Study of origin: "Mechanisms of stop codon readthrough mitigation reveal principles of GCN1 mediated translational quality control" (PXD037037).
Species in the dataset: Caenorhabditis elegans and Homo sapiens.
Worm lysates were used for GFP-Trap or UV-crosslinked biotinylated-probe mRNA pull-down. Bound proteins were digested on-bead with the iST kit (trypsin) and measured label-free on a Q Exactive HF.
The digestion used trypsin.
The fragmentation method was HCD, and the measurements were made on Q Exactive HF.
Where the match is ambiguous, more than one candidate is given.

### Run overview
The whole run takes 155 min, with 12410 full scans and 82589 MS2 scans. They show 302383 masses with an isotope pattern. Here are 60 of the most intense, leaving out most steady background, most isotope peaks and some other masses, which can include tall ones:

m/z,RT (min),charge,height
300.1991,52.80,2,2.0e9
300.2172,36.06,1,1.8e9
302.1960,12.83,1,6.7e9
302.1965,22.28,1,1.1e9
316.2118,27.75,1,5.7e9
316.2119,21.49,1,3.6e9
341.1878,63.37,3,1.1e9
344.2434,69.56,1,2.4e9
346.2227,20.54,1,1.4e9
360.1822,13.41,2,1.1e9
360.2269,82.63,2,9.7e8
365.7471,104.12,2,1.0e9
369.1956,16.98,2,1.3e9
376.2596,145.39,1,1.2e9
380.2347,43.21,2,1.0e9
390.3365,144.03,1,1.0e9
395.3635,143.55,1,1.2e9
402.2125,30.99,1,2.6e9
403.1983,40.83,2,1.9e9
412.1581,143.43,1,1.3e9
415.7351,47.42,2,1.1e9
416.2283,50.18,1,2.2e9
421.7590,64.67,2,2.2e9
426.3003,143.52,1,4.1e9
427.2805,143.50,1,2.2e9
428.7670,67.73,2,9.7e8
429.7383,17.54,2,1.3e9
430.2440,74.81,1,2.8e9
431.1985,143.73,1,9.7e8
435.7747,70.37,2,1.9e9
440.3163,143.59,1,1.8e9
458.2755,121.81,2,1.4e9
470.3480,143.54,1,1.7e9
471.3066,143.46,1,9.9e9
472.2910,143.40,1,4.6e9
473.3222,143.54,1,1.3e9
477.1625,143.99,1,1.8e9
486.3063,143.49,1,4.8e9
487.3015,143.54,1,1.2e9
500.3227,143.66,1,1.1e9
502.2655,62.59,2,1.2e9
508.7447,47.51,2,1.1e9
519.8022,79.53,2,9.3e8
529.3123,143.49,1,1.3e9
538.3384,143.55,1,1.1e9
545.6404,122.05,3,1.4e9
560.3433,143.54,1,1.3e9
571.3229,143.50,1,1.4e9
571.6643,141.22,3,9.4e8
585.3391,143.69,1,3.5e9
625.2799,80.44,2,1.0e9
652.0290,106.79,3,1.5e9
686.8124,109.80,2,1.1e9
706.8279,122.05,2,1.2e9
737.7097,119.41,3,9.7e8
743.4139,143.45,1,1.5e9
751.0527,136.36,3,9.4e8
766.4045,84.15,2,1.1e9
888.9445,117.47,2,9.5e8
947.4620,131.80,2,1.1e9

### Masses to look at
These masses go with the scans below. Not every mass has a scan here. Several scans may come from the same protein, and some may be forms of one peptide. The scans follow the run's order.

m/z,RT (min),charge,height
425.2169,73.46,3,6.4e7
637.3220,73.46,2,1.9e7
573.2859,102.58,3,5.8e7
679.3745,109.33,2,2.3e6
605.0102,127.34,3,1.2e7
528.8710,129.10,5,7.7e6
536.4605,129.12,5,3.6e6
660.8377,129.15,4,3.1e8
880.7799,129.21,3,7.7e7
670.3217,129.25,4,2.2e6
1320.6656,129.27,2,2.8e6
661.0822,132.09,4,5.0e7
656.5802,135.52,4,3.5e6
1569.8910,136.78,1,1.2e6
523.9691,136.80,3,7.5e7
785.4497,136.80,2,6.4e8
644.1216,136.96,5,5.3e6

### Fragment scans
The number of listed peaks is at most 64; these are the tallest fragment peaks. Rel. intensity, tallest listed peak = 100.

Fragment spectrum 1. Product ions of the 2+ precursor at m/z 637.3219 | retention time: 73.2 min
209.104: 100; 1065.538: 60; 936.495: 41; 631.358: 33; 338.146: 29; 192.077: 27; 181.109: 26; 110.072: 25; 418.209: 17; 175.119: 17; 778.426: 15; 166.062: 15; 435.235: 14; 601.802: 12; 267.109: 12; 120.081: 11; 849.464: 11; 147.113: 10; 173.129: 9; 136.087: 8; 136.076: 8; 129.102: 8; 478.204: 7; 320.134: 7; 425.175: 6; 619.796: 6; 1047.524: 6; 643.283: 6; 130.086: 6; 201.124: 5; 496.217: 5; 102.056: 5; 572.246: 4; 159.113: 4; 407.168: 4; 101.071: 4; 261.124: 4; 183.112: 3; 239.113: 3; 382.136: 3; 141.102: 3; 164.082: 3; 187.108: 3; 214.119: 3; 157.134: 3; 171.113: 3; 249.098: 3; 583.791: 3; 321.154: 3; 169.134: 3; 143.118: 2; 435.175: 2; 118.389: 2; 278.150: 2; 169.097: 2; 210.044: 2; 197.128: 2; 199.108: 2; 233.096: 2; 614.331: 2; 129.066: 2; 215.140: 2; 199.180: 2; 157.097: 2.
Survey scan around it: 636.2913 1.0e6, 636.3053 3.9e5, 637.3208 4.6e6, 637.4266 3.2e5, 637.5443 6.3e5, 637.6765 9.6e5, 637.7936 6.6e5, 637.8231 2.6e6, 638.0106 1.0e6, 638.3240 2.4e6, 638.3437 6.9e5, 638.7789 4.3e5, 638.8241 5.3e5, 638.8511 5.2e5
Interpretation: AHESAFPVPYR
Certainty: near certain
Source protein: 32 kDa GBP (lec-2, Q20684)
Marked peaks:
209.104: 100 b2; 1065.538: 60 y9; 936.495: 41 y8; 631.358: 33 y5; 338.146: 29 b3; 192.077: 27 unassigned; 181.109: 26 a2; 110.072: 25 imm(H); 418.209: 17 y3-NH3; 175.119: 17 y1; 778.426: 15 y6; 166.062: 15 unassigned; 435.235: 14 y3; 601.802: 12 y10++; 267.109: 12 HE internal; 120.081: 11 imm(F); 849.464: 11 y7; 147.113: 10 unassigned; 173.129: 9 unassigned; 136.087: 8 unassigned; 136.076: 8 imm(Y); 129.102: 8 unassigned; 478.204: 7 b5-H2O; 320.134: 7 b3-H2O; 425.175: 6 b4; 619.796: 6 unassigned; 1047.524: 6 y9-H2O; 643.283: 6 b6; 130.086: 6 unassigned; 201.124: 5 unassigned; 496.217: 5 b5; 102.056: 5 imm(E); 572.246: 4 unassigned; 159.113: 4 unassigned; 407.168: 4 b4-H2O; 101.071: 4 unassigned; 261.124: 4 PY internal; 183.112: 3 unassigned; 239.113: 3 HE-CO internal; 382.136: 3 unassigned; 141.102: 3 unassigned; 164.082: 3 unassigned; 187.108: 3 unassigned; 214.119: 3 unassigned; 157.134: 3 unassigned; 171.113: 3 unassigned; 249.098: 3 HE-H2O internal; 583.791: 3 unassigned; 321.154: 3 y2-NH3; 169.134: 3 PV-CO internal; 143.118: 2 unassigned; 435.175: 2 unassigned; 118.389: 2 unassigned; 278.150: 2 unassigned; 169.097: 2 unassigned; 210.044: 2 unassigned; 197.128: 2 PV internal; 199.108: 2 unassigned; 233.096: 2 unassigned; 614.331: 2 y5-NH3; 129.066: 2 unassigned; 215.140: 2 unassigned; 199.180: 2 unassigned; 157.097: 2 unassigned.

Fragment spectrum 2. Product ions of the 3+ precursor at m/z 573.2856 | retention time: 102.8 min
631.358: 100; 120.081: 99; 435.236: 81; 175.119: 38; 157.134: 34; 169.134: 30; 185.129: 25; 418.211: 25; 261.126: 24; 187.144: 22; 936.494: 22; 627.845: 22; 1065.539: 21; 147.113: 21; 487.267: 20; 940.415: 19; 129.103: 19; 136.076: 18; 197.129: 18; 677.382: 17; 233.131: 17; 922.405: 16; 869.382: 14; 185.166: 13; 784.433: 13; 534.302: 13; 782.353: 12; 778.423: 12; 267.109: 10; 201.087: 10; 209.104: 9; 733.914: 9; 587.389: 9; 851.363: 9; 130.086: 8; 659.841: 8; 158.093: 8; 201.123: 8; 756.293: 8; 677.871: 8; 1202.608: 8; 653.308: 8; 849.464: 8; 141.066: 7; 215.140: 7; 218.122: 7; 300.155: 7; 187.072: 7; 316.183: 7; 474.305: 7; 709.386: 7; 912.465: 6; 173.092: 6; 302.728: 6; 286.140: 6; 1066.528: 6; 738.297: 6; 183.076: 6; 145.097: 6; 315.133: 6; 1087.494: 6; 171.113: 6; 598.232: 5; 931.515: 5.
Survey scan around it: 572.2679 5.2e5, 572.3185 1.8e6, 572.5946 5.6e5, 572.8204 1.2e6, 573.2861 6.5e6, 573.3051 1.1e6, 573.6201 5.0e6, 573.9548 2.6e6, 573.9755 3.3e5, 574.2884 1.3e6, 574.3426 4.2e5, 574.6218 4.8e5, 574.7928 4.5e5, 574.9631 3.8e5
Relative to scan 1, this peptide measures about 444.21 Da heavier. Shared peaks include scan 1's y1, y3, y5, y6, y7, y8 and y9. Shifted by that mass: that scan's b2 to 653.308 (b6 here), b3 to 782.353 (b7 here), b4 to 869.382 (b8 here), b5 to 940.415 (b9 here), b6 to 1087.494 (b10 here).
Interpretation: LAEMAHESAFPVPYR
Certainty: near certain
Source protein: 32 kDa GBP (lec-2, Q20684)
Marked peaks:
631.358: 100 y5; 120.081: 99 imm(F); 435.236: 81 y3; 175.119: 38 y1; 157.134: 34 a2; 169.134: 30 PV-CO internal; 185.129: 25 b2; 418.211: 25 y3-NH3; 261.126: 24 PY internal; 187.144: 22 unassigned; 936.494: 22 y8; 627.845: 22 unassigned; 1065.539: 21 y9; 147.113: 21 unassigned; 487.267: 20 unassigned; 940.415: 19 b9; 129.103: 19 unassigned; 136.076: 18 imm(Y); 197.129: 18 PV internal; 677.382: 17 unassigned; 233.131: 17 PY-CO internal; 922.405: 16 b9-H2O; 869.382: 14 b8; 185.166: 13 unassigned; 784.433: 13 unassigned; 534.302: 13 y4; 782.353: 12 b7; 778.423: 12 y6; 267.109: 10 HE internal; 201.087: 10 AE internal; 209.104: 9 AH internal; 733.914: 9 unassigned; 587.389: 9 unassigned; 851.363: 9 b8-H2O; 130.086: 8 unassigned; 659.841: 8 unassigned; 158.093: 8 y1-NH3; 201.123: 8 unassigned; 756.293: 8 unassigned; 677.871: 8 unassigned; 1202.608: 8 y10; 653.308: 8 b6; 849.464: 8 y7; 141.066: 7 unassigned; 215.140: 7 unassigned; 218.122: 7 y3++; 300.155: 7 unassigned; 187.072: 7 unassigned; 316.183: 7 y5++; 474.305: 7 unassigned; 709.386: 7 unassigned; 912.465: 6 unassigned; 173.092: 6 AE-CO internal; 302.728: 6 unassigned; 286.140: 6 unassigned; 1066.528: 6 unassigned; 738.297: 6 unassigned; 183.076: 6 AE-H2O internal; 145.097: 6 unassigned; 315.133: 6 unassigned; 1087.494: 6 b10; 171.113: 6 unassigned; 598.232: 5 unassigned; 931.515: 5 unassigned.

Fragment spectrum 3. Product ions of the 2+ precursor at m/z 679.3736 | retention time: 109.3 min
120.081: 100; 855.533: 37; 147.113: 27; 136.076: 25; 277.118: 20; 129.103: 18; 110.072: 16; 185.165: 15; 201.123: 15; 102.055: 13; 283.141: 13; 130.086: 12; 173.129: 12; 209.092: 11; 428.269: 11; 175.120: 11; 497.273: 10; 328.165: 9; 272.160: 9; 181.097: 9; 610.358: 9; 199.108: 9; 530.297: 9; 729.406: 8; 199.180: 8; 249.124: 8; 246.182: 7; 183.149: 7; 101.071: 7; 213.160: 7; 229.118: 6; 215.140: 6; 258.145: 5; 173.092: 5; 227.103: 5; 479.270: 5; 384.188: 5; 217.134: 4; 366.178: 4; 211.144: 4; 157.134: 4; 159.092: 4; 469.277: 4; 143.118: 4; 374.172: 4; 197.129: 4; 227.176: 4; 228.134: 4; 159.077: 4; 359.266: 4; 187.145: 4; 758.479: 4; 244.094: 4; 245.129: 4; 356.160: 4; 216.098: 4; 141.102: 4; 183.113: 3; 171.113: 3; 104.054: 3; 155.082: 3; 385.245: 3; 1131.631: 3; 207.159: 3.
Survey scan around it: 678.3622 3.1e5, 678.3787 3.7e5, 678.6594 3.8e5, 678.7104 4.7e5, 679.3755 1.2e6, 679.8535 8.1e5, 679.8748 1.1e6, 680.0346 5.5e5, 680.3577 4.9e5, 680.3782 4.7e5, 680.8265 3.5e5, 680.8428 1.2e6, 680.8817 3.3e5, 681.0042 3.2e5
Interpretation: EPFEPGQTLIVK
Certainty: near certain
Source protein: 32 kDa GBP (lec-2, Q20684)
Marked peaks:
120.081: 100 imm(F); 855.533: 37 y8; 147.113: 27 y1; 136.076: 25 unassigned; 277.118: 20 FE internal; 129.103: 18 y1-H2O; 110.072: 16 unassigned; 185.165: 15 IV-CO internal; 201.123: 15 unassigned; 102.055: 13 a1; 283.141: 13 PGQ internal; 130.086: 12 y1-NH3; 173.129: 12 unassigned; 209.092: 11 b2-H2O; 428.269: 11 y8++; 175.120: 11 unassigned; 497.273: 10 PGQTL internal; 328.165: 9 unassigned; 272.160: 9 unassigned; 181.097: 9 unassigned; 610.358: 9 PGQTLI internal; 199.108: 9 a2; 530.297: 9 unassigned; 729.406: 8 unassigned; 199.180: 8 LI-CO internal; 249.124: 8 FE-CO internal; 246.182: 7 y2; 183.149: 7 unassigned; 101.071: 7 imm(Q); 213.160: 7 IV internal; 229.118: 6 unassigned; 215.140: 6 TL internal; 258.145: 5 unassigned; 173.092: 5 unassigned; 227.103: 5 b2; 479.270: 5 unassigned; 384.188: 5 PGQT internal; 217.134: 4 PF-CO internal; 366.178: 4 unassigned; 211.144: 4 unassigned; 157.134: 4 unassigned; 159.092: 4 unassigned; 469.277: 4 unassigned; 143.118: 4 unassigned; 374.172: 4 b3; 197.129: 4 TL-H2O internal; 227.176: 4 LI internal; 228.134: 4 unassigned; 159.077: 4 unassigned; 359.266: 4 y3; 187.145: 4 TL-CO internal; 758.479: 4 y7; 244.094: 4 unassigned; 245.129: 4 PF internal; 356.160: 4 b3-H2O; 216.098: 4 unassigned; 141.102: 4 unassigned; 183.113: 3 unassigned; 171.113: 3 unassigned; 104.054: 3 unassigned; 155.082: 3 PG internal; 385.245: 3 unassigned; 1131.631: 3 unassigned; 207.159: 3 unassigned.

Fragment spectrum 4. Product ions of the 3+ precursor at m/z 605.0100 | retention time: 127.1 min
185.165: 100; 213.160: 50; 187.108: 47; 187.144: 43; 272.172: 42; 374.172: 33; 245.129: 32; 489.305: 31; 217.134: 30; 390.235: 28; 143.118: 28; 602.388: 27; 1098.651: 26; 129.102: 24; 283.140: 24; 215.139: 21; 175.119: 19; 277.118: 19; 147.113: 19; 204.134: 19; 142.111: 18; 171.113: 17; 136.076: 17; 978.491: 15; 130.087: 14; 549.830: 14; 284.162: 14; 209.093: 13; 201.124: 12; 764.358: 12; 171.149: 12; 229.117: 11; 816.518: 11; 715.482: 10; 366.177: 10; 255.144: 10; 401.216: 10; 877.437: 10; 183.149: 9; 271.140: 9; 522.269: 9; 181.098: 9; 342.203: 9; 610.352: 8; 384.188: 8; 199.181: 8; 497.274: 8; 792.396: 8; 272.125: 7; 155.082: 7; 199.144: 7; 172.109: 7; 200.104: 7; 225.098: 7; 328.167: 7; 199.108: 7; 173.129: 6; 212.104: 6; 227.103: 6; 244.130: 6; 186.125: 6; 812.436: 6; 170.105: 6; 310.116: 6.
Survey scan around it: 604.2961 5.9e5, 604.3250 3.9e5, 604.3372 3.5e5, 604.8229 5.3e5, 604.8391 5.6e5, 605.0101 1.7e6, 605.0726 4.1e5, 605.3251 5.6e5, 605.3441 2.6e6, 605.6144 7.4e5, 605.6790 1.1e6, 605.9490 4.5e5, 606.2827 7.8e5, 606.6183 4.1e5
Interpretation: LVEPFEPGQTLIVK[+58.0055]GK
Certainty: likely
Source protein: 32 kDa GBP (lec-2, Q20684), if the peptide is right
Marked peaks:
185.165: 100 a2; 213.160: 50 b2; 187.108: 47 y2-NH3; 187.144: 43 unassigned; 272.172: 42 unassigned; 374.172: 33 EPF internal; 245.129: 32 unassigned; 489.305: 31 y4; 217.134: 30 unassigned; 390.235: 28 y3; 143.118: 28 unassigned; 602.388: 27 y5; 1098.651: 26 y10; 129.102: 24 y1-H2O; 283.140: 24 PGQ internal; 215.139: 21 unassigned; 175.119: 19 unassigned; 277.118: 19 unassigned; 147.113: 19 y1; 204.134: 19 y2; 142.111: 18 unassigned; 171.113: 17 unassigned; 136.076: 17 unassigned; 978.491: 15 unassigned; 130.087: 14 y1-NH3; 549.830: 14 y10++; 284.162: 14 unassigned; 209.093: 13 unassigned; 201.124: 12 unassigned; 764.358: 12 unassigned; 171.149: 12 unassigned; 229.117: 11 unassigned; 816.518: 11 y7; 715.482: 10 unassigned; 366.177: 10 unassigned; 255.144: 10 unassigned; 401.216: 10 unassigned; 877.437: 10 unassigned; 183.149: 9 unassigned; 271.140: 9 unassigned; 522.269: 9 unassigned; 181.098: 9 unassigned; 342.203: 9 b3; 610.352: 8 unassigned; 384.188: 8 PGQT internal; 199.181: 8 unassigned; 497.274: 8 PGQTL internal; 792.396: 8 unassigned; 272.125: 7 unassigned; 155.082: 7 unassigned; 199.144: 7 unassigned; 172.109: 7 unassigned; 200.104: 7 unassigned; 225.098: 7 unassigned; 328.167: 7 unassigned; 199.108: 7 unassigned; 173.129: 6 unassigned; 212.104: 6 unassigned; 227.103: 6 unassigned; 244.130: 6 unassigned; 186.125: 6 y2-H2O; 812.436: 6 unassigned; 170.105: 6 unassigned; 310.116: 6 unassigned.

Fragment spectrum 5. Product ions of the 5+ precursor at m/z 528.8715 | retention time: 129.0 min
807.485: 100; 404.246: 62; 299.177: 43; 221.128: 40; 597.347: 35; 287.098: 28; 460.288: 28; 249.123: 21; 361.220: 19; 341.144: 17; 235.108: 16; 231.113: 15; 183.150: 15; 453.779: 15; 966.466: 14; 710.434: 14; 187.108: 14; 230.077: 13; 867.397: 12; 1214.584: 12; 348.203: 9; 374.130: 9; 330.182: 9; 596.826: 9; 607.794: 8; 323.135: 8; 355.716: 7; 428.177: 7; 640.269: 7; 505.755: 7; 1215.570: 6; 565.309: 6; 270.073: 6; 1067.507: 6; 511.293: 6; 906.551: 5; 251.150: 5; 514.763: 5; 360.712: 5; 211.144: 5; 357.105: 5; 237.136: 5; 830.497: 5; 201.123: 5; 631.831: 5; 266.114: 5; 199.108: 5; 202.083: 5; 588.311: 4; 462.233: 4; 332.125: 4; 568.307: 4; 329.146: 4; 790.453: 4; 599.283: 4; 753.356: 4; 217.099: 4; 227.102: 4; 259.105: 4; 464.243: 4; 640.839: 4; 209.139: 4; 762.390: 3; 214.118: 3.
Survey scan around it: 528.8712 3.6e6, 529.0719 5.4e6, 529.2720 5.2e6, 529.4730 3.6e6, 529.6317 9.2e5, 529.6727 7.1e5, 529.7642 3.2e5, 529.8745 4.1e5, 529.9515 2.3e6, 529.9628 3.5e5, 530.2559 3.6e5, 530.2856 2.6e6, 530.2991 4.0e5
Interpretation: FTVNLHTNTADFSGNDVPLHVSVR
Certainty: near certain
Source protein: 32 kDa GBP (lec-2, Q20684)
Marked peaks:
807.485: 100 y7; 404.246: 62 y7++; 299.177: 43 y5++; 221.128: 40 a2; 597.347: 35 y5; 287.098: 28 GND internal; 460.288: 28 y4; 249.123: 21 b2; 361.220: 19 y3; 341.144: 17 unassigned; 235.108: 16 FS internal; 231.113: 15 b2-H2O; 183.150: 15 PL-CO internal; 453.779: 15 y8++; 966.466: 14 unassigned; 710.434: 14 y6; 187.108: 14 VS internal; 230.077: 13 ND internal; 867.397: 12 unassigned; 1214.584: 12 b11; 348.203: 9 PLH internal; 374.130: 9 SGND internal; 330.182: 9 b3-H2O; 596.826: 9 y11++; 607.794: 8 b11++; 323.135: 8 unassigned; 355.716: 7 y6++; 428.177: 7 unassigned; 640.269: 7 unassigned; 505.755: 7 b9-H2O++; 1215.570: 6 unassigned; 565.309: 6 unassigned; 270.073: 6 unassigned; 1067.507: 6 unassigned; 511.293: 6 y9++; 906.551: 5 y8; 251.150: 5 LH internal; 514.763: 5 b9++; 360.712: 5 unassigned; 211.144: 5 PL internal; 357.105: 5 unassigned; 237.136: 5 HV internal; 830.497: 5 unassigned; 201.123: 5 TV internal; 631.831: 5 y12-NH3++; 266.114: 5 unassigned; 199.108: 5 unassigned; 202.083: 5 ND-CO internal; 588.311: 4 y11-NH3++; 462.233: 4 b4; 332.125: 4 unassigned; 568.307: 4 unassigned; 329.146: 4 NDV internal; 790.453: 4 y7-NH3; 599.283: 4 b11-NH3++; 753.356: 4 b14++; 217.099: 4 FS-H2O internal; 227.102: 4 unassigned; 259.105: 4 SGN internal; 464.243: 4 b8++; 640.839: 4 unassigned; 209.139: 4 HV-CO internal; 762.390: 3 y14-H2O++; 214.118: 3 VN internal.

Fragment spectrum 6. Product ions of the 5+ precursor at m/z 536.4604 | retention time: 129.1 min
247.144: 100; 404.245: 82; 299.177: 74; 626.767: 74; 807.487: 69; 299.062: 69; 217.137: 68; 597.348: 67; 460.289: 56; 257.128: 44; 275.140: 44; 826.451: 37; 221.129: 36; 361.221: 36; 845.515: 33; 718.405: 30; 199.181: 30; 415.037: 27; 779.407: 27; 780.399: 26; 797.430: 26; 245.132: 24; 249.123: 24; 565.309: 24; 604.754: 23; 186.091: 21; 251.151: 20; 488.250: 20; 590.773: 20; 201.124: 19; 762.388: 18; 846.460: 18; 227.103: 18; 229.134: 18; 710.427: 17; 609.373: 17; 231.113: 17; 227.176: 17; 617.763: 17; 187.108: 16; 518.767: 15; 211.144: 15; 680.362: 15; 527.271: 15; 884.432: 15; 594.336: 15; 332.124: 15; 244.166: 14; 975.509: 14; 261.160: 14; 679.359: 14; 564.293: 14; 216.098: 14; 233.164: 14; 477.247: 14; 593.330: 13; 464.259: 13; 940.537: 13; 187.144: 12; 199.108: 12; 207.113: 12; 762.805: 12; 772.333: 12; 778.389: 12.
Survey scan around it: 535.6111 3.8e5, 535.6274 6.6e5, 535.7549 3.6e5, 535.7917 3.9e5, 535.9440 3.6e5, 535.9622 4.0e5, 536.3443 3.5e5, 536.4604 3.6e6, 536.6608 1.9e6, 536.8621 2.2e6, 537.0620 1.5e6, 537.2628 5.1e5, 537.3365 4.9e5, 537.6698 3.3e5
Interpretation: FTVNLHTNTADFSGNDVPLHVSVR plus a calcium ion in place of two protons (+37.947 Da), site not determined
Certainty: toss-up
Source protein: 32 kDa GBP (lec-2, Q20684), if the peptide is right
Marked peaks:
247.144: 100 unassigned; 404.245: 82 y7++; 299.177: 74 y5++; 626.767: 74 b11++; 807.487: 69 y7; 299.062: 69 unassigned; 217.137: 68 unassigned; 597.348: 67 y5; 460.289: 56 y4; 257.128: 44 unassigned; 275.140: 44 unassigned; 826.451: 37 unassigned; 221.129: 36 a2; 361.221: 36 y3; 845.515: 33 unassigned; 718.405: 30 unassigned; 199.181: 30 unassigned; 415.037: 27 unassigned; 779.407: 27 unassigned; 780.399: 26 unassigned; 797.430: 26 unassigned; 245.132: 24 unassigned; 249.123: 24 b2; 565.309: 24 unassigned; 604.754: 23 unassigned; 186.091: 21 unassigned; 251.151: 20 unassigned; 488.250: 20 unassigned; 590.773: 20 unassigned; 201.124: 19 unassigned; 762.388: 18 unassigned; 846.460: 18 unassigned; 227.103: 18 unassigned; 229.134: 18 unassigned; 710.427: 17 y6; 609.373: 17 unassigned; 231.113: 17 b2-H2O; 227.176: 17 unassigned; 617.763: 17 b11-H2O++; 187.108: 16 unassigned; 518.767: 15 unassigned; 211.144: 15 unassigned; 680.362: 15 unassigned; 527.271: 15 unassigned; 884.432: 15 unassigned; 594.336: 15 unassigned; 332.124: 15 unassigned; 244.166: 14 unassigned; 975.509: 14 unassigned; 261.160: 14 unassigned; 679.359: 14 unassigned; 564.293: 14 unassigned; 216.098: 14 unassigned; 233.164: 14 unassigned; 477.247: 14 unassigned; 593.330: 13 unassigned; 464.259: 13 VNLH internal; 940.537: 13 unassigned; 187.144: 12 unassigned; 199.108: 12 unassigned; 207.113: 12 unassigned; 762.805: 12 unassigned; 772.333: 12 b14++; 778.389: 12 unassigned.

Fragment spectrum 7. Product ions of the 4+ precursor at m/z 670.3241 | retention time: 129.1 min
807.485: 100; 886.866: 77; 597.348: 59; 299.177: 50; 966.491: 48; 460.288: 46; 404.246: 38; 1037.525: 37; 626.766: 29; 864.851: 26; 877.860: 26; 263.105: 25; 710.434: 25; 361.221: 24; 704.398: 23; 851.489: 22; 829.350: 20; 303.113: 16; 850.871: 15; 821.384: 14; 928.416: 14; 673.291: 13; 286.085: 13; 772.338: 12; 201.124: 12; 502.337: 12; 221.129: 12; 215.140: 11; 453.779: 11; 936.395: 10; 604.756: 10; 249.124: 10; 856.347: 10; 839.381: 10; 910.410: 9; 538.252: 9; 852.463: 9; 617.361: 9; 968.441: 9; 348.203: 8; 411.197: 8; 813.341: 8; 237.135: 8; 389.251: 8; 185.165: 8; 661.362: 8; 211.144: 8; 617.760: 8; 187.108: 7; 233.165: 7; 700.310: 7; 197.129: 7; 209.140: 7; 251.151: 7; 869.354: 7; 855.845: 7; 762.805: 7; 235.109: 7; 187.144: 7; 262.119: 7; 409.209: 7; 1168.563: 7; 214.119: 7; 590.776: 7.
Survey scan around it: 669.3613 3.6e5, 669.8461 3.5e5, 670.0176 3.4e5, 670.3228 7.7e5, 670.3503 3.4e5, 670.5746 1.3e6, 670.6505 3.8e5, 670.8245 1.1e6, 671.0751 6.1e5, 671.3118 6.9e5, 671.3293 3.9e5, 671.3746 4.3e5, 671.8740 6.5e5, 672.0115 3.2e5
Interpretation: FTVNLHTNTADFSGNDVPLHVSVR plus a calcium ion in place of two protons (+37.947 Da), site not determined
Certainty: toss-up
Source protein: 32 kDa GBP (lec-2, Q20684), if the peptide is right
Marked peaks:
807.485: 100 y7; 886.866: 77 b16++; 597.348: 59 y5; 299.177: 50 y5++; 966.491: 48 unassigned; 460.288: 46 y4; 404.246: 38 y7++; 1037.525: 37 unassigned; 626.766: 29 b11++; 864.851: 26 unassigned; 877.860: 26 b16-H2O++; 263.105: 25 unassigned; 710.434: 25 y6; 361.221: 24 y3; 704.398: 23 unassigned; 851.489: 22 unassigned; 829.350: 20 b15++; 303.113: 16 unassigned; 850.871: 15 unassigned; 821.384: 14 unassigned; 928.416: 14 unassigned; 673.291: 13 unassigned; 286.085: 13 unassigned; 772.338: 12 b14++; 201.124: 12 TV internal; 502.337: 12 unassigned; 221.129: 12 a2; 215.140: 11 unassigned; 453.779: 11 y8++; 936.395: 10 b17++; 604.756: 10 unassigned; 249.124: 10 b2; 856.347: 10 unassigned; 839.381: 10 unassigned; 910.410: 9 unassigned; 538.252: 9 unassigned; 852.463: 9 unassigned; 617.361: 9 unassigned; 968.441: 9 unassigned; 348.203: 8 PLH internal; 411.197: 8 unassigned; 813.341: 8 unassigned; 237.135: 8 HV internal; 389.251: 8 unassigned; 185.165: 8 unassigned; 661.362: 8 unassigned; 211.144: 8 PL internal; 617.760: 8 b11-H2O++; 187.108: 7 VS internal; 233.165: 7 unassigned; 700.310: 7 b12++; 197.129: 7 VP internal; 209.140: 7 HV-CO internal; 251.151: 7 LH internal; 869.354: 7 unassigned; 855.845: 7 unassigned; 762.805: 7 unassigned; 235.109: 7 FS internal; 187.144: 7 unassigned; 262.119: 7 unassigned; 409.209: 7 unassigned; 1168.563: 7 unassigned; 214.119: 7 VN internal; 590.776: 7 unassigned.

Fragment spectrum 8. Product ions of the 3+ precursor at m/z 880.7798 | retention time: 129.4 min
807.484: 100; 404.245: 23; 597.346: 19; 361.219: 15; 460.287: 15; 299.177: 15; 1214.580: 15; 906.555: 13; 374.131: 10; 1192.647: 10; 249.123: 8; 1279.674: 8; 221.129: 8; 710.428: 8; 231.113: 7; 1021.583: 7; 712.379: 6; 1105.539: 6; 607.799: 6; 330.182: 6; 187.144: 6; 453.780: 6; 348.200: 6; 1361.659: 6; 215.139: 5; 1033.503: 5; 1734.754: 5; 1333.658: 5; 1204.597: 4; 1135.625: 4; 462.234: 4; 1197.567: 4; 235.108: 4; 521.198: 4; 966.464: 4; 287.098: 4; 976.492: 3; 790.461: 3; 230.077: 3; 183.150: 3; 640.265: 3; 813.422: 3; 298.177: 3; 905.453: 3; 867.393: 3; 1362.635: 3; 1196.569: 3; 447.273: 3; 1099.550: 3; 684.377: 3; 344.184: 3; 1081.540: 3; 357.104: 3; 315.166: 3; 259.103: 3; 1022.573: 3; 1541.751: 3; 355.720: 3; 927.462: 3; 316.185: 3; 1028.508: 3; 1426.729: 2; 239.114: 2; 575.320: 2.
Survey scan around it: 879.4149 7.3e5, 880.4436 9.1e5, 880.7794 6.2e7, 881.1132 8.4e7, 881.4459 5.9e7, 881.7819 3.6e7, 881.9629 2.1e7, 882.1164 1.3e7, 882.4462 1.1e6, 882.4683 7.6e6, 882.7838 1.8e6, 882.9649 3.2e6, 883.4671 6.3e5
The same neutral mass as scan 5, in a different charge state and at about the same time. Shared peaks include scan 5's y5, y5++, y6, y6++, y7, y7++, y8 and y8++.
Interpretation: FTVNLHTNTADFSGNDVPLHVSVR
Certainty: near certain
Source protein: 32 kDa GBP (lec-2, Q20684)
Marked peaks:
807.484: 100 y7; 404.245: 23 y7++; 597.346: 19 y5; 361.219: 15 y3; 460.287: 15 y4; 299.177: 15 y5++; 1214.580: 15 b11; 906.555: 13 y8; 374.131: 10 SGND internal; 1192.647: 10 y11; 249.123: 8 b2; 1279.674: 8 y12; 221.129: 8 a2; 710.428: 8 y6; 231.113: 7 b2-H2O; 1021.583: 7 y9; 712.379: 6 b6; 1105.539: 6 unassigned; 607.799: 6 b11++; 330.182: 6 b3-H2O; 187.144: 6 unassigned; 453.780: 6 y8++; 348.200: 6 PLH internal; 1361.659: 6 b12; 215.139: 5 unassigned; 1033.503: 5 y19++; 1734.754: 5 b16; 1333.658: 5 a12; 1204.597: 4 unassigned; 1135.625: 4 y10; 462.234: 4 b4; 1197.567: 4 b11-NH3; 235.108: 4 FS internal; 521.198: 4 unassigned; 966.464: 4 unassigned; 287.098: 4 GND internal; 976.492: 3 unassigned; 790.461: 3 y7-NH3; 230.077: 3 ND internal; 183.150: 3 unassigned; 640.265: 3 unassigned; 813.422: 3 b7; 298.177: 3 unassigned; 905.453: 3 y17-H2O++; 867.393: 3 unassigned; 1362.635: 3 unassigned; 1196.569: 3 b11-H2O; 447.273: 3 VPLH internal; 1099.550: 3 b10; 684.377: 3 a6; 344.184: 3 unassigned; 1081.540: 3 b10-H2O; 357.104: 3 unassigned; 315.166: 3 TVN internal; 259.103: 3 SGN internal; 1022.573: 3 unassigned; 1541.751: 3 y14; 355.720: 3 y6++; 927.462: 3 b8; 316.185: 3 unassigned; 1028.508: 3 b9; 1426.729: 2 y13; 239.114: 2 HT internal; 575.320: 2 b5.

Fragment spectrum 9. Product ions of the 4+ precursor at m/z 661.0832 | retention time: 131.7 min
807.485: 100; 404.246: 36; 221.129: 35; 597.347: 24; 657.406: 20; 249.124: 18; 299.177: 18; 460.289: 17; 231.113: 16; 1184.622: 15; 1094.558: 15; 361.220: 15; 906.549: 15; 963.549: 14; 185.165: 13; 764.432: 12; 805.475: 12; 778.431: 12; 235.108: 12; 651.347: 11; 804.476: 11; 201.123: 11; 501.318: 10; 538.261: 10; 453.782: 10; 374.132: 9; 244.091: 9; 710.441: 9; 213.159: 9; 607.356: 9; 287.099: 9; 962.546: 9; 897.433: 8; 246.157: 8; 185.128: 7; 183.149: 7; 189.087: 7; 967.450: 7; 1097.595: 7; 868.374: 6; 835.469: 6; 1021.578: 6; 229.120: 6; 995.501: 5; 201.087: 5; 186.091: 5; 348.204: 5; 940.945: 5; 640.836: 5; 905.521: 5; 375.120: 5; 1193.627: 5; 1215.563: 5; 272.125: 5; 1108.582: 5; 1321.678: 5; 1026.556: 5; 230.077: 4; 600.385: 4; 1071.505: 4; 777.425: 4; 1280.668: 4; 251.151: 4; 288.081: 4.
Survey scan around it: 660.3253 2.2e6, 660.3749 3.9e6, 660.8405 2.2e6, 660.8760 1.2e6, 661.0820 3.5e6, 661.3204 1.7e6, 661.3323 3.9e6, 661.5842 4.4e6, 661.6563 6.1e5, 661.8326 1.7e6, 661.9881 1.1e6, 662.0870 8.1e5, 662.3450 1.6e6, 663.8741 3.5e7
Against scan 5, this peptide measures about 0.98 Da heavier. Recurring here: scan 5's y3, y4, y5, y5++, y7, y7++, y8 and y8++.
Interpretation: FTVNLHTNTADFSGN[+0.9840]DVPLHVSVR
Certainty: very likely
Source protein: 32 kDa GBP (lec-2, Q20684)
Marked peaks:
807.485: 100 y7; 404.246: 36 y7++; 221.129: 35 a2; 597.347: 24 y5; 657.406: 20 unassigned; 249.124: 18 b2; 299.177: 18 y5++; 460.289: 17 y4; 231.113: 16 b2-H2O; 1184.622: 15 unassigned; 1094.558: 15 unassigned; 361.220: 15 y3; 906.549: 15 y8; 963.549: 14 unassigned; 185.165: 13 unassigned; 764.432: 12 unassigned; 805.475: 12 unassigned; 778.431: 12 unassigned; 235.108: 12 FS internal; 651.347: 11 unassigned; 804.476: 11 unassigned; 201.123: 11 TV internal; 501.318: 10 unassigned; 538.261: 10 unassigned; 453.782: 10 y8++; 374.132: 9 unassigned; 244.091: 9 unassigned; 710.441: 9 unassigned; 213.159: 9 unassigned; 607.356: 9 unassigned; 287.099: 9 unassigned; 962.546: 9 unassigned; 897.433: 8 unassigned; 246.157: 8 unassigned; 185.128: 7 unassigned; 183.149: 7 unassigned; 189.087: 7 unassigned; 967.450: 7 unassigned; 1097.595: 7 unassigned; 868.374: 6 b16++; 835.469: 6 unassigned; 1021.578: 6 y9; 229.120: 6 unassigned; 995.501: 5 unassigned; 201.087: 5 unassigned; 186.091: 5 unassigned; 348.204: 5 PLH internal; 940.945: 5 unassigned; 640.836: 5 y12++; 905.521: 5 unassigned; 375.120: 5 unassigned; 1193.627: 5 y11; 1215.563: 5 unassigned; 272.125: 5 unassigned; 1108.582: 5 unassigned; 1321.678: 5 unassigned; 1026.556: 5 unassigned; 230.077: 4 unassigned; 600.385: 4 unassigned; 1071.505: 4 unassigned; 777.425: 4 unassigned; 1280.668: 4 y12; 251.151: 4 LH internal; 288.081: 4 GN[+0.9840]D internal.

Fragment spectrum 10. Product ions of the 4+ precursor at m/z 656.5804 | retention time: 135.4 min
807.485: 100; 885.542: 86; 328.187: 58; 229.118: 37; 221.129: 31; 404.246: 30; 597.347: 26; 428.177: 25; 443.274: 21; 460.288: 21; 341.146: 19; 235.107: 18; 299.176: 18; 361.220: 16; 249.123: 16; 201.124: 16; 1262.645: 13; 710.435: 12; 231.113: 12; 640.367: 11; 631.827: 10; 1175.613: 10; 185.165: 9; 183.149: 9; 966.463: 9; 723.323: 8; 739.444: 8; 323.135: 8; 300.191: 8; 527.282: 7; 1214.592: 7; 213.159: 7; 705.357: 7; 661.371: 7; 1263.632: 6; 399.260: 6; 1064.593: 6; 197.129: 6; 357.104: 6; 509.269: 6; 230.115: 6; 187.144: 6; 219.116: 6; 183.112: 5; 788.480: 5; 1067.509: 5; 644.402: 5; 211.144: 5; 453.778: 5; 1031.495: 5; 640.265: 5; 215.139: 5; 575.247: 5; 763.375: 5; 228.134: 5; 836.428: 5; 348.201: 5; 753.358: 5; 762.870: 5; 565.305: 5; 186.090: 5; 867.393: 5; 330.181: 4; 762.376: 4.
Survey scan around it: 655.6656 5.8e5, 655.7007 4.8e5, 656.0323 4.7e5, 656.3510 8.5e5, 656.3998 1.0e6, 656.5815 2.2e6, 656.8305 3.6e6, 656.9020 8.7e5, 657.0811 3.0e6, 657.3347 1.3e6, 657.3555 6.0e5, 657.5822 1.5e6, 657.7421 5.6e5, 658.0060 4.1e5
Against scan 8, this peptide measures about 17.03 Da lighter. Recurring here: that scan's y3, y4, y5, y5++, y6, y7, y7++ and y8++. Moved by the same mass: scan 8's y11 to 1175.613, y12 to 1262.645.
Interpretation: FTVNLHTNTADFSGN[-17.0265]DVPLHVSVR
Certainty: likely
Source protein: 32 kDa GBP (lec-2, Q20684), if the peptide is right
Marked peaks:
807.485: 100 y7; 885.542: 86 unassigned; 328.187: 58 unassigned; 229.118: 37 unassigned; 221.129: 31 a2; 404.246: 30 y7++; 597.347: 26 y5; 428.177: 25 unassigned; 443.274: 21 unassigned; 460.288: 21 y4; 341.146: 19 unassigned; 235.107: 18 FS internal; 299.176: 18 y5++; 361.220: 16 y3; 249.123: 16 b2; 201.124: 16 TV internal; 1262.645: 13 y12; 710.435: 12 y6; 231.113: 12 b2-H2O; 640.367: 11 unassigned; 631.827: 10 y12++; 1175.613: 10 y11; 185.165: 9 unassigned; 183.149: 9 PL-CO internal; 966.463: 9 unassigned; 723.323: 8 unassigned; 739.444: 8 unassigned; 323.135: 8 unassigned; 300.191: 8 unassigned; 527.282: 7 unassigned; 1214.592: 7 b11; 213.159: 7 unassigned; 705.357: 7 y13++; 661.371: 7 unassigned; 1263.632: 6 unassigned; 399.260: 6 unassigned; 1064.593: 6 unassigned; 197.129: 6 VP internal; 357.104: 6 SGN[-17.0265]D internal; 509.269: 6 unassigned; 230.115: 6 unassigned; 187.144: 6 unassigned; 219.116: 6 unassigned; 183.112: 5 TV-H2O internal; 788.480: 5 unassigned; 1067.509: 5 unassigned; 644.402: 5 unassigned; 211.144: 5 PL internal; 453.778: 5 y8++; 1031.495: 5 unassigned; 640.265: 5 unassigned; 215.139: 5 unassigned; 575.247: 5 unassigned; 763.375: 5 y14++ 13C; 228.134: 5 NL internal; 836.428: 5 unassigned; 348.201: 5 PLH internal; 753.358: 5 b14++; 762.870: 5 y14++; 565.305: 5 unassigned; 186.090: 5 unassigned; 867.393: 5 unassigned; 330.181: 4 b3-H2O; 762.376: 4 unassigned.

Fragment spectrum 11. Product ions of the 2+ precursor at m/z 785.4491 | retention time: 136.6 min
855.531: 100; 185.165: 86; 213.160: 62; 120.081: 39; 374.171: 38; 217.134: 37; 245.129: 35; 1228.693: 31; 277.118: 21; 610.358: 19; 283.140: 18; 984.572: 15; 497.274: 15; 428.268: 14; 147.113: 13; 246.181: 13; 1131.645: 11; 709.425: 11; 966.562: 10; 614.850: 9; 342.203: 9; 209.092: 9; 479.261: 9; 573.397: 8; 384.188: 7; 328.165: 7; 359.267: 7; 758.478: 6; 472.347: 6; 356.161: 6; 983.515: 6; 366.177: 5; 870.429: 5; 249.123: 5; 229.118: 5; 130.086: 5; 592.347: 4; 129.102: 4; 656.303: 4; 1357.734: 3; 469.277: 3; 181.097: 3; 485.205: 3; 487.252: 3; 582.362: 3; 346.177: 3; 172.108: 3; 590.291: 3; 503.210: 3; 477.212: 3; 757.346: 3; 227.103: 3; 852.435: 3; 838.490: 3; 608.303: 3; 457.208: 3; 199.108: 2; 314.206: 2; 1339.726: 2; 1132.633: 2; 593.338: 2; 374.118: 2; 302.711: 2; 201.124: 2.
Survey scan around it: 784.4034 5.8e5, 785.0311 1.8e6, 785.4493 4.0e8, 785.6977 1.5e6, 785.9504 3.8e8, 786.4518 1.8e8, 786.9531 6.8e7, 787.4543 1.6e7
Relative to scan 3, this peptide measures about 212.15 Da heavier. Recurring here: scan 3's y1, y2, y3, y7, y8 and y8++.
Interpretation: LVEPFEPGQTLIVK
Certainty: near certain
Source protein: 32 kDa GBP (lec-2, Q20684)
Marked peaks:
855.531: 100 y8; 185.165: 86 a2; 213.160: 62 b2; 120.081: 39 imm(F); 374.171: 38 EPF internal; 217.134: 37 PF-CO internal; 245.129: 35 PF internal; 1228.693: 31 y11; 277.118: 21 FE internal; 610.358: 19 PGQTLI internal; 283.140: 18 PGQ internal; 984.572: 15 y9; 497.274: 15 PGQTL internal; 428.268: 14 y8++; 147.113: 13 y1; 246.181: 13 y2; 1131.645: 11 y10; 709.425: 11 unassigned; 966.562: 10 y9-H2O; 614.850: 9 y11++; 342.203: 9 b3; 209.092: 9 EP-H2O internal; 479.261: 9 unassigned; 573.397: 8 y5; 384.188: 7 PGQT internal; 328.165: 7 unassigned; 359.267: 7 y3; 758.478: 6 y7; 472.347: 6 y4; 356.161: 6 EPF-H2O internal; 983.515: 6 unassigned; 366.177: 5 unassigned; 870.429: 5 unassigned; 249.123: 5 FE-CO internal; 229.118: 5 VE internal; 130.086: 5 y1-NH3; 592.347: 4 unassigned; 129.102: 4 y1-H2O; 656.303: 4 PFEPGQ internal; 1357.734: 3 y12; 469.277: 3 unassigned; 181.097: 3 unassigned; 485.205: 3 unassigned; 487.252: 3 unassigned; 582.362: 3 unassigned; 346.177: 3 unassigned; 172.108: 3 unassigned; 590.291: 3 unassigned; 503.210: 3 EPFE internal; 477.212: 3 unassigned; 757.346: 3 unassigned; 227.103: 3 EP internal; 852.435: 3 unassigned; 838.490: 3 unassigned; 608.303: 3 unassigned; 457.208: 3 unassigned; 199.108: 2 EP-CO internal; 314.206: 2 a3; 1339.726: 2 y12-H2O; 1132.633: 2 unassigned; 593.338: 2 unassigned; 374.118: 2 unassigned; 302.711: 2 unassigned; 201.124: 2 VE-CO internal.

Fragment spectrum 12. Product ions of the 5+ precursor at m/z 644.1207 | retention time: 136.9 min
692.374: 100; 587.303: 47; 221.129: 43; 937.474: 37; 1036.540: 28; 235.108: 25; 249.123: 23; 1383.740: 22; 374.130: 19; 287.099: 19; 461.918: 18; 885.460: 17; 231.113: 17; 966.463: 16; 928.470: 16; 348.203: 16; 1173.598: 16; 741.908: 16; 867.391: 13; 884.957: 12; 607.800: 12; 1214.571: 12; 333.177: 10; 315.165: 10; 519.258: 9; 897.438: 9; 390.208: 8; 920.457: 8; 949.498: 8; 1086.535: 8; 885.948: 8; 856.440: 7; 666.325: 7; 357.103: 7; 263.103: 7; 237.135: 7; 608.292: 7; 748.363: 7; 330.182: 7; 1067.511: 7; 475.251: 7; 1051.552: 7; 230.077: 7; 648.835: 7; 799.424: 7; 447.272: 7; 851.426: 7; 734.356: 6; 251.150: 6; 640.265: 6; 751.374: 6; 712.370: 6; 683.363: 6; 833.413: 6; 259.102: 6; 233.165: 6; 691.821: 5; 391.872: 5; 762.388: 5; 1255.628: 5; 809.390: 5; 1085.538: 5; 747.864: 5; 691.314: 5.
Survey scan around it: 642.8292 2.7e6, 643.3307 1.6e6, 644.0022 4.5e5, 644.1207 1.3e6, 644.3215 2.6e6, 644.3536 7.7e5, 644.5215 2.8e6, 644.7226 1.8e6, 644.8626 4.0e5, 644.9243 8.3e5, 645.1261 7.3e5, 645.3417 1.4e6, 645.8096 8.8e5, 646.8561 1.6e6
Relative to scan 5, the neutral mass is about 576.25 Da heavier. Shared peaks include scan 5's b2, b11 and b11++. Shifted by that mass, divided by the ion's charge: that scan's y3 to 937.474 (y8 here), y4 to 1036.540 (y9 here), y5 to 1173.598 (y10 here), y5++ to 587.303 (y10++ here), y7 to 1383.740 (y12 here).
Interpretation: FTVNLHTNTADFSGNDVPLHVSVRFDEGK
Certainty: near certain
Source protein: 32 kDa GBP (lec-2, Q20684)
Marked peaks:
692.374: 100 y12++; 587.303: 47 y10++; 221.129: 43 a2; 937.474: 37 y8; 1036.540: 28 y9; 235.108: 25 FS internal; 249.123: 23 b2; 1383.740: 22 y12; 374.130: 19 SGND internal; 287.099: 19 GND internal; 461.918: 18 y12+++; 885.460: 17 y16++ 13C; 231.113: 17 b2-H2O; 966.463: 16 unassigned; 928.470: 16 y17++; 348.203: 16 PLH internal; 1173.598: 16 y10; 741.908: 16 y13++; 867.391: 13 unassigned; 884.957: 12 y16++; 607.800: 12 b11++; 1214.571: 12 b11; 333.177: 10 y3; 315.165: 10 y3-H2O; 519.258: 9 unassigned; 897.438: 9 unassigned; 390.208: 8 unassigned; 920.457: 8 unassigned; 949.498: 8 unassigned; 1086.535: 8 unassigned; 885.948: 8 unassigned; 856.440: 7 y15++; 666.325: 7 unassigned; 357.103: 7 unassigned; 263.103: 7 DF internal; 237.135: 7 HV internal; 608.292: 7 unassigned; 748.363: 7 unassigned; 330.182: 7 b3-H2O; 1067.511: 7 unassigned; 475.251: 7 unassigned; 1051.552: 7 unassigned; 230.077: 7 ND internal; 648.835: 7 unassigned; 799.424: 7 y14++; 447.272: 7 VPLH internal; 851.426: 7 unassigned; 734.356: 6 unassigned; 251.150: 6 LH internal; 640.265: 6 unassigned; 751.374: 6 y6; 712.370: 6 unassigned; 683.363: 6 y12-H2O++; 833.413: 6 y7-NH3; 259.102: 6 SGN internal; 233.165: 6 unassigned; 691.821: 5 unassigned; 391.872: 5 y10+++; 762.388: 5 unassigned; 1255.628: 5 unassigned; 809.390: 5 unassigned; 1085.538: 5 unassigned; 747.864: 5 unassigned; 691.314: 5 unassigned.

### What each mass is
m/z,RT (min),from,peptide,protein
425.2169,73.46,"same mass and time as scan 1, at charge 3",AHESAFPVPYR,lec-2
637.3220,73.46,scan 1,AHESAFPVPYR,lec-2
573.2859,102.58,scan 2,LAEMAHESAFPVPYR,lec-2
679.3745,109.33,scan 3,EPFEPGQTLIVK,lec-2
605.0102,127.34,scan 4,LVEPFEPGQTLIVK[+58.0055]GK (uncertain),"lec-2, if the peptide is right"
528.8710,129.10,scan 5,FTVNLHTNTADFSGNDVPLHVSVR,lec-2
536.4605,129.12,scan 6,"FTVNLHTNTADFSGNDVPLHVSVR, carrying a calcium ion in place of two protons (+37.947 Da) at an undetermined site (only a guess)","lec-2, if the peptide is right"
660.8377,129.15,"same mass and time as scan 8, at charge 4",FTVNLHTNTADFSGNDVPLHVSVR,lec-2
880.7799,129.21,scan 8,FTVNLHTNTADFSGNDVPLHVSVR,lec-2
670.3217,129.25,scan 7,"FTVNLHTNTADFSGNDVPLHVSVR and a calcium ion in place of two protons (+37.947 Da), position not fixed by the fragments (only a guess)","lec-2, if the peptide is right"
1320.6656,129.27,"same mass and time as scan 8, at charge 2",FTVNLHTNTADFSGNDVPLHVSVR,lec-2
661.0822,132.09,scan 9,FTVNLHTNTADFSGN[+0.9840]DVPLHVSVR,lec-2
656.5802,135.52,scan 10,FTVNLHTNTADFSGN[-17.0265]DVPLHVSVR (uncertain),"lec-2, if the peptide is right"
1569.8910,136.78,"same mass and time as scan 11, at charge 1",LVEPFEPGQTLIVK,lec-2
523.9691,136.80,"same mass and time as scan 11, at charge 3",LVEPFEPGQTLIVK,lec-2
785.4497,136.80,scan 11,LVEPFEPGQTLIVK,lec-2
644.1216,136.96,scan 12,FTVNLHTNTADFSGNDVPLHVSVRFDEGK,lec-2

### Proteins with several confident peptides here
- Scans 1, 2, 3, 5, 8, 9, 11 and 12: 6 peptides of 32 kDa GBP (lec-2, Q20684). These scans cover residues 965-979, 982-995 and 1005-1033 of its 1245 residues. Scans 4, 6, 7 and 10 may belong here too.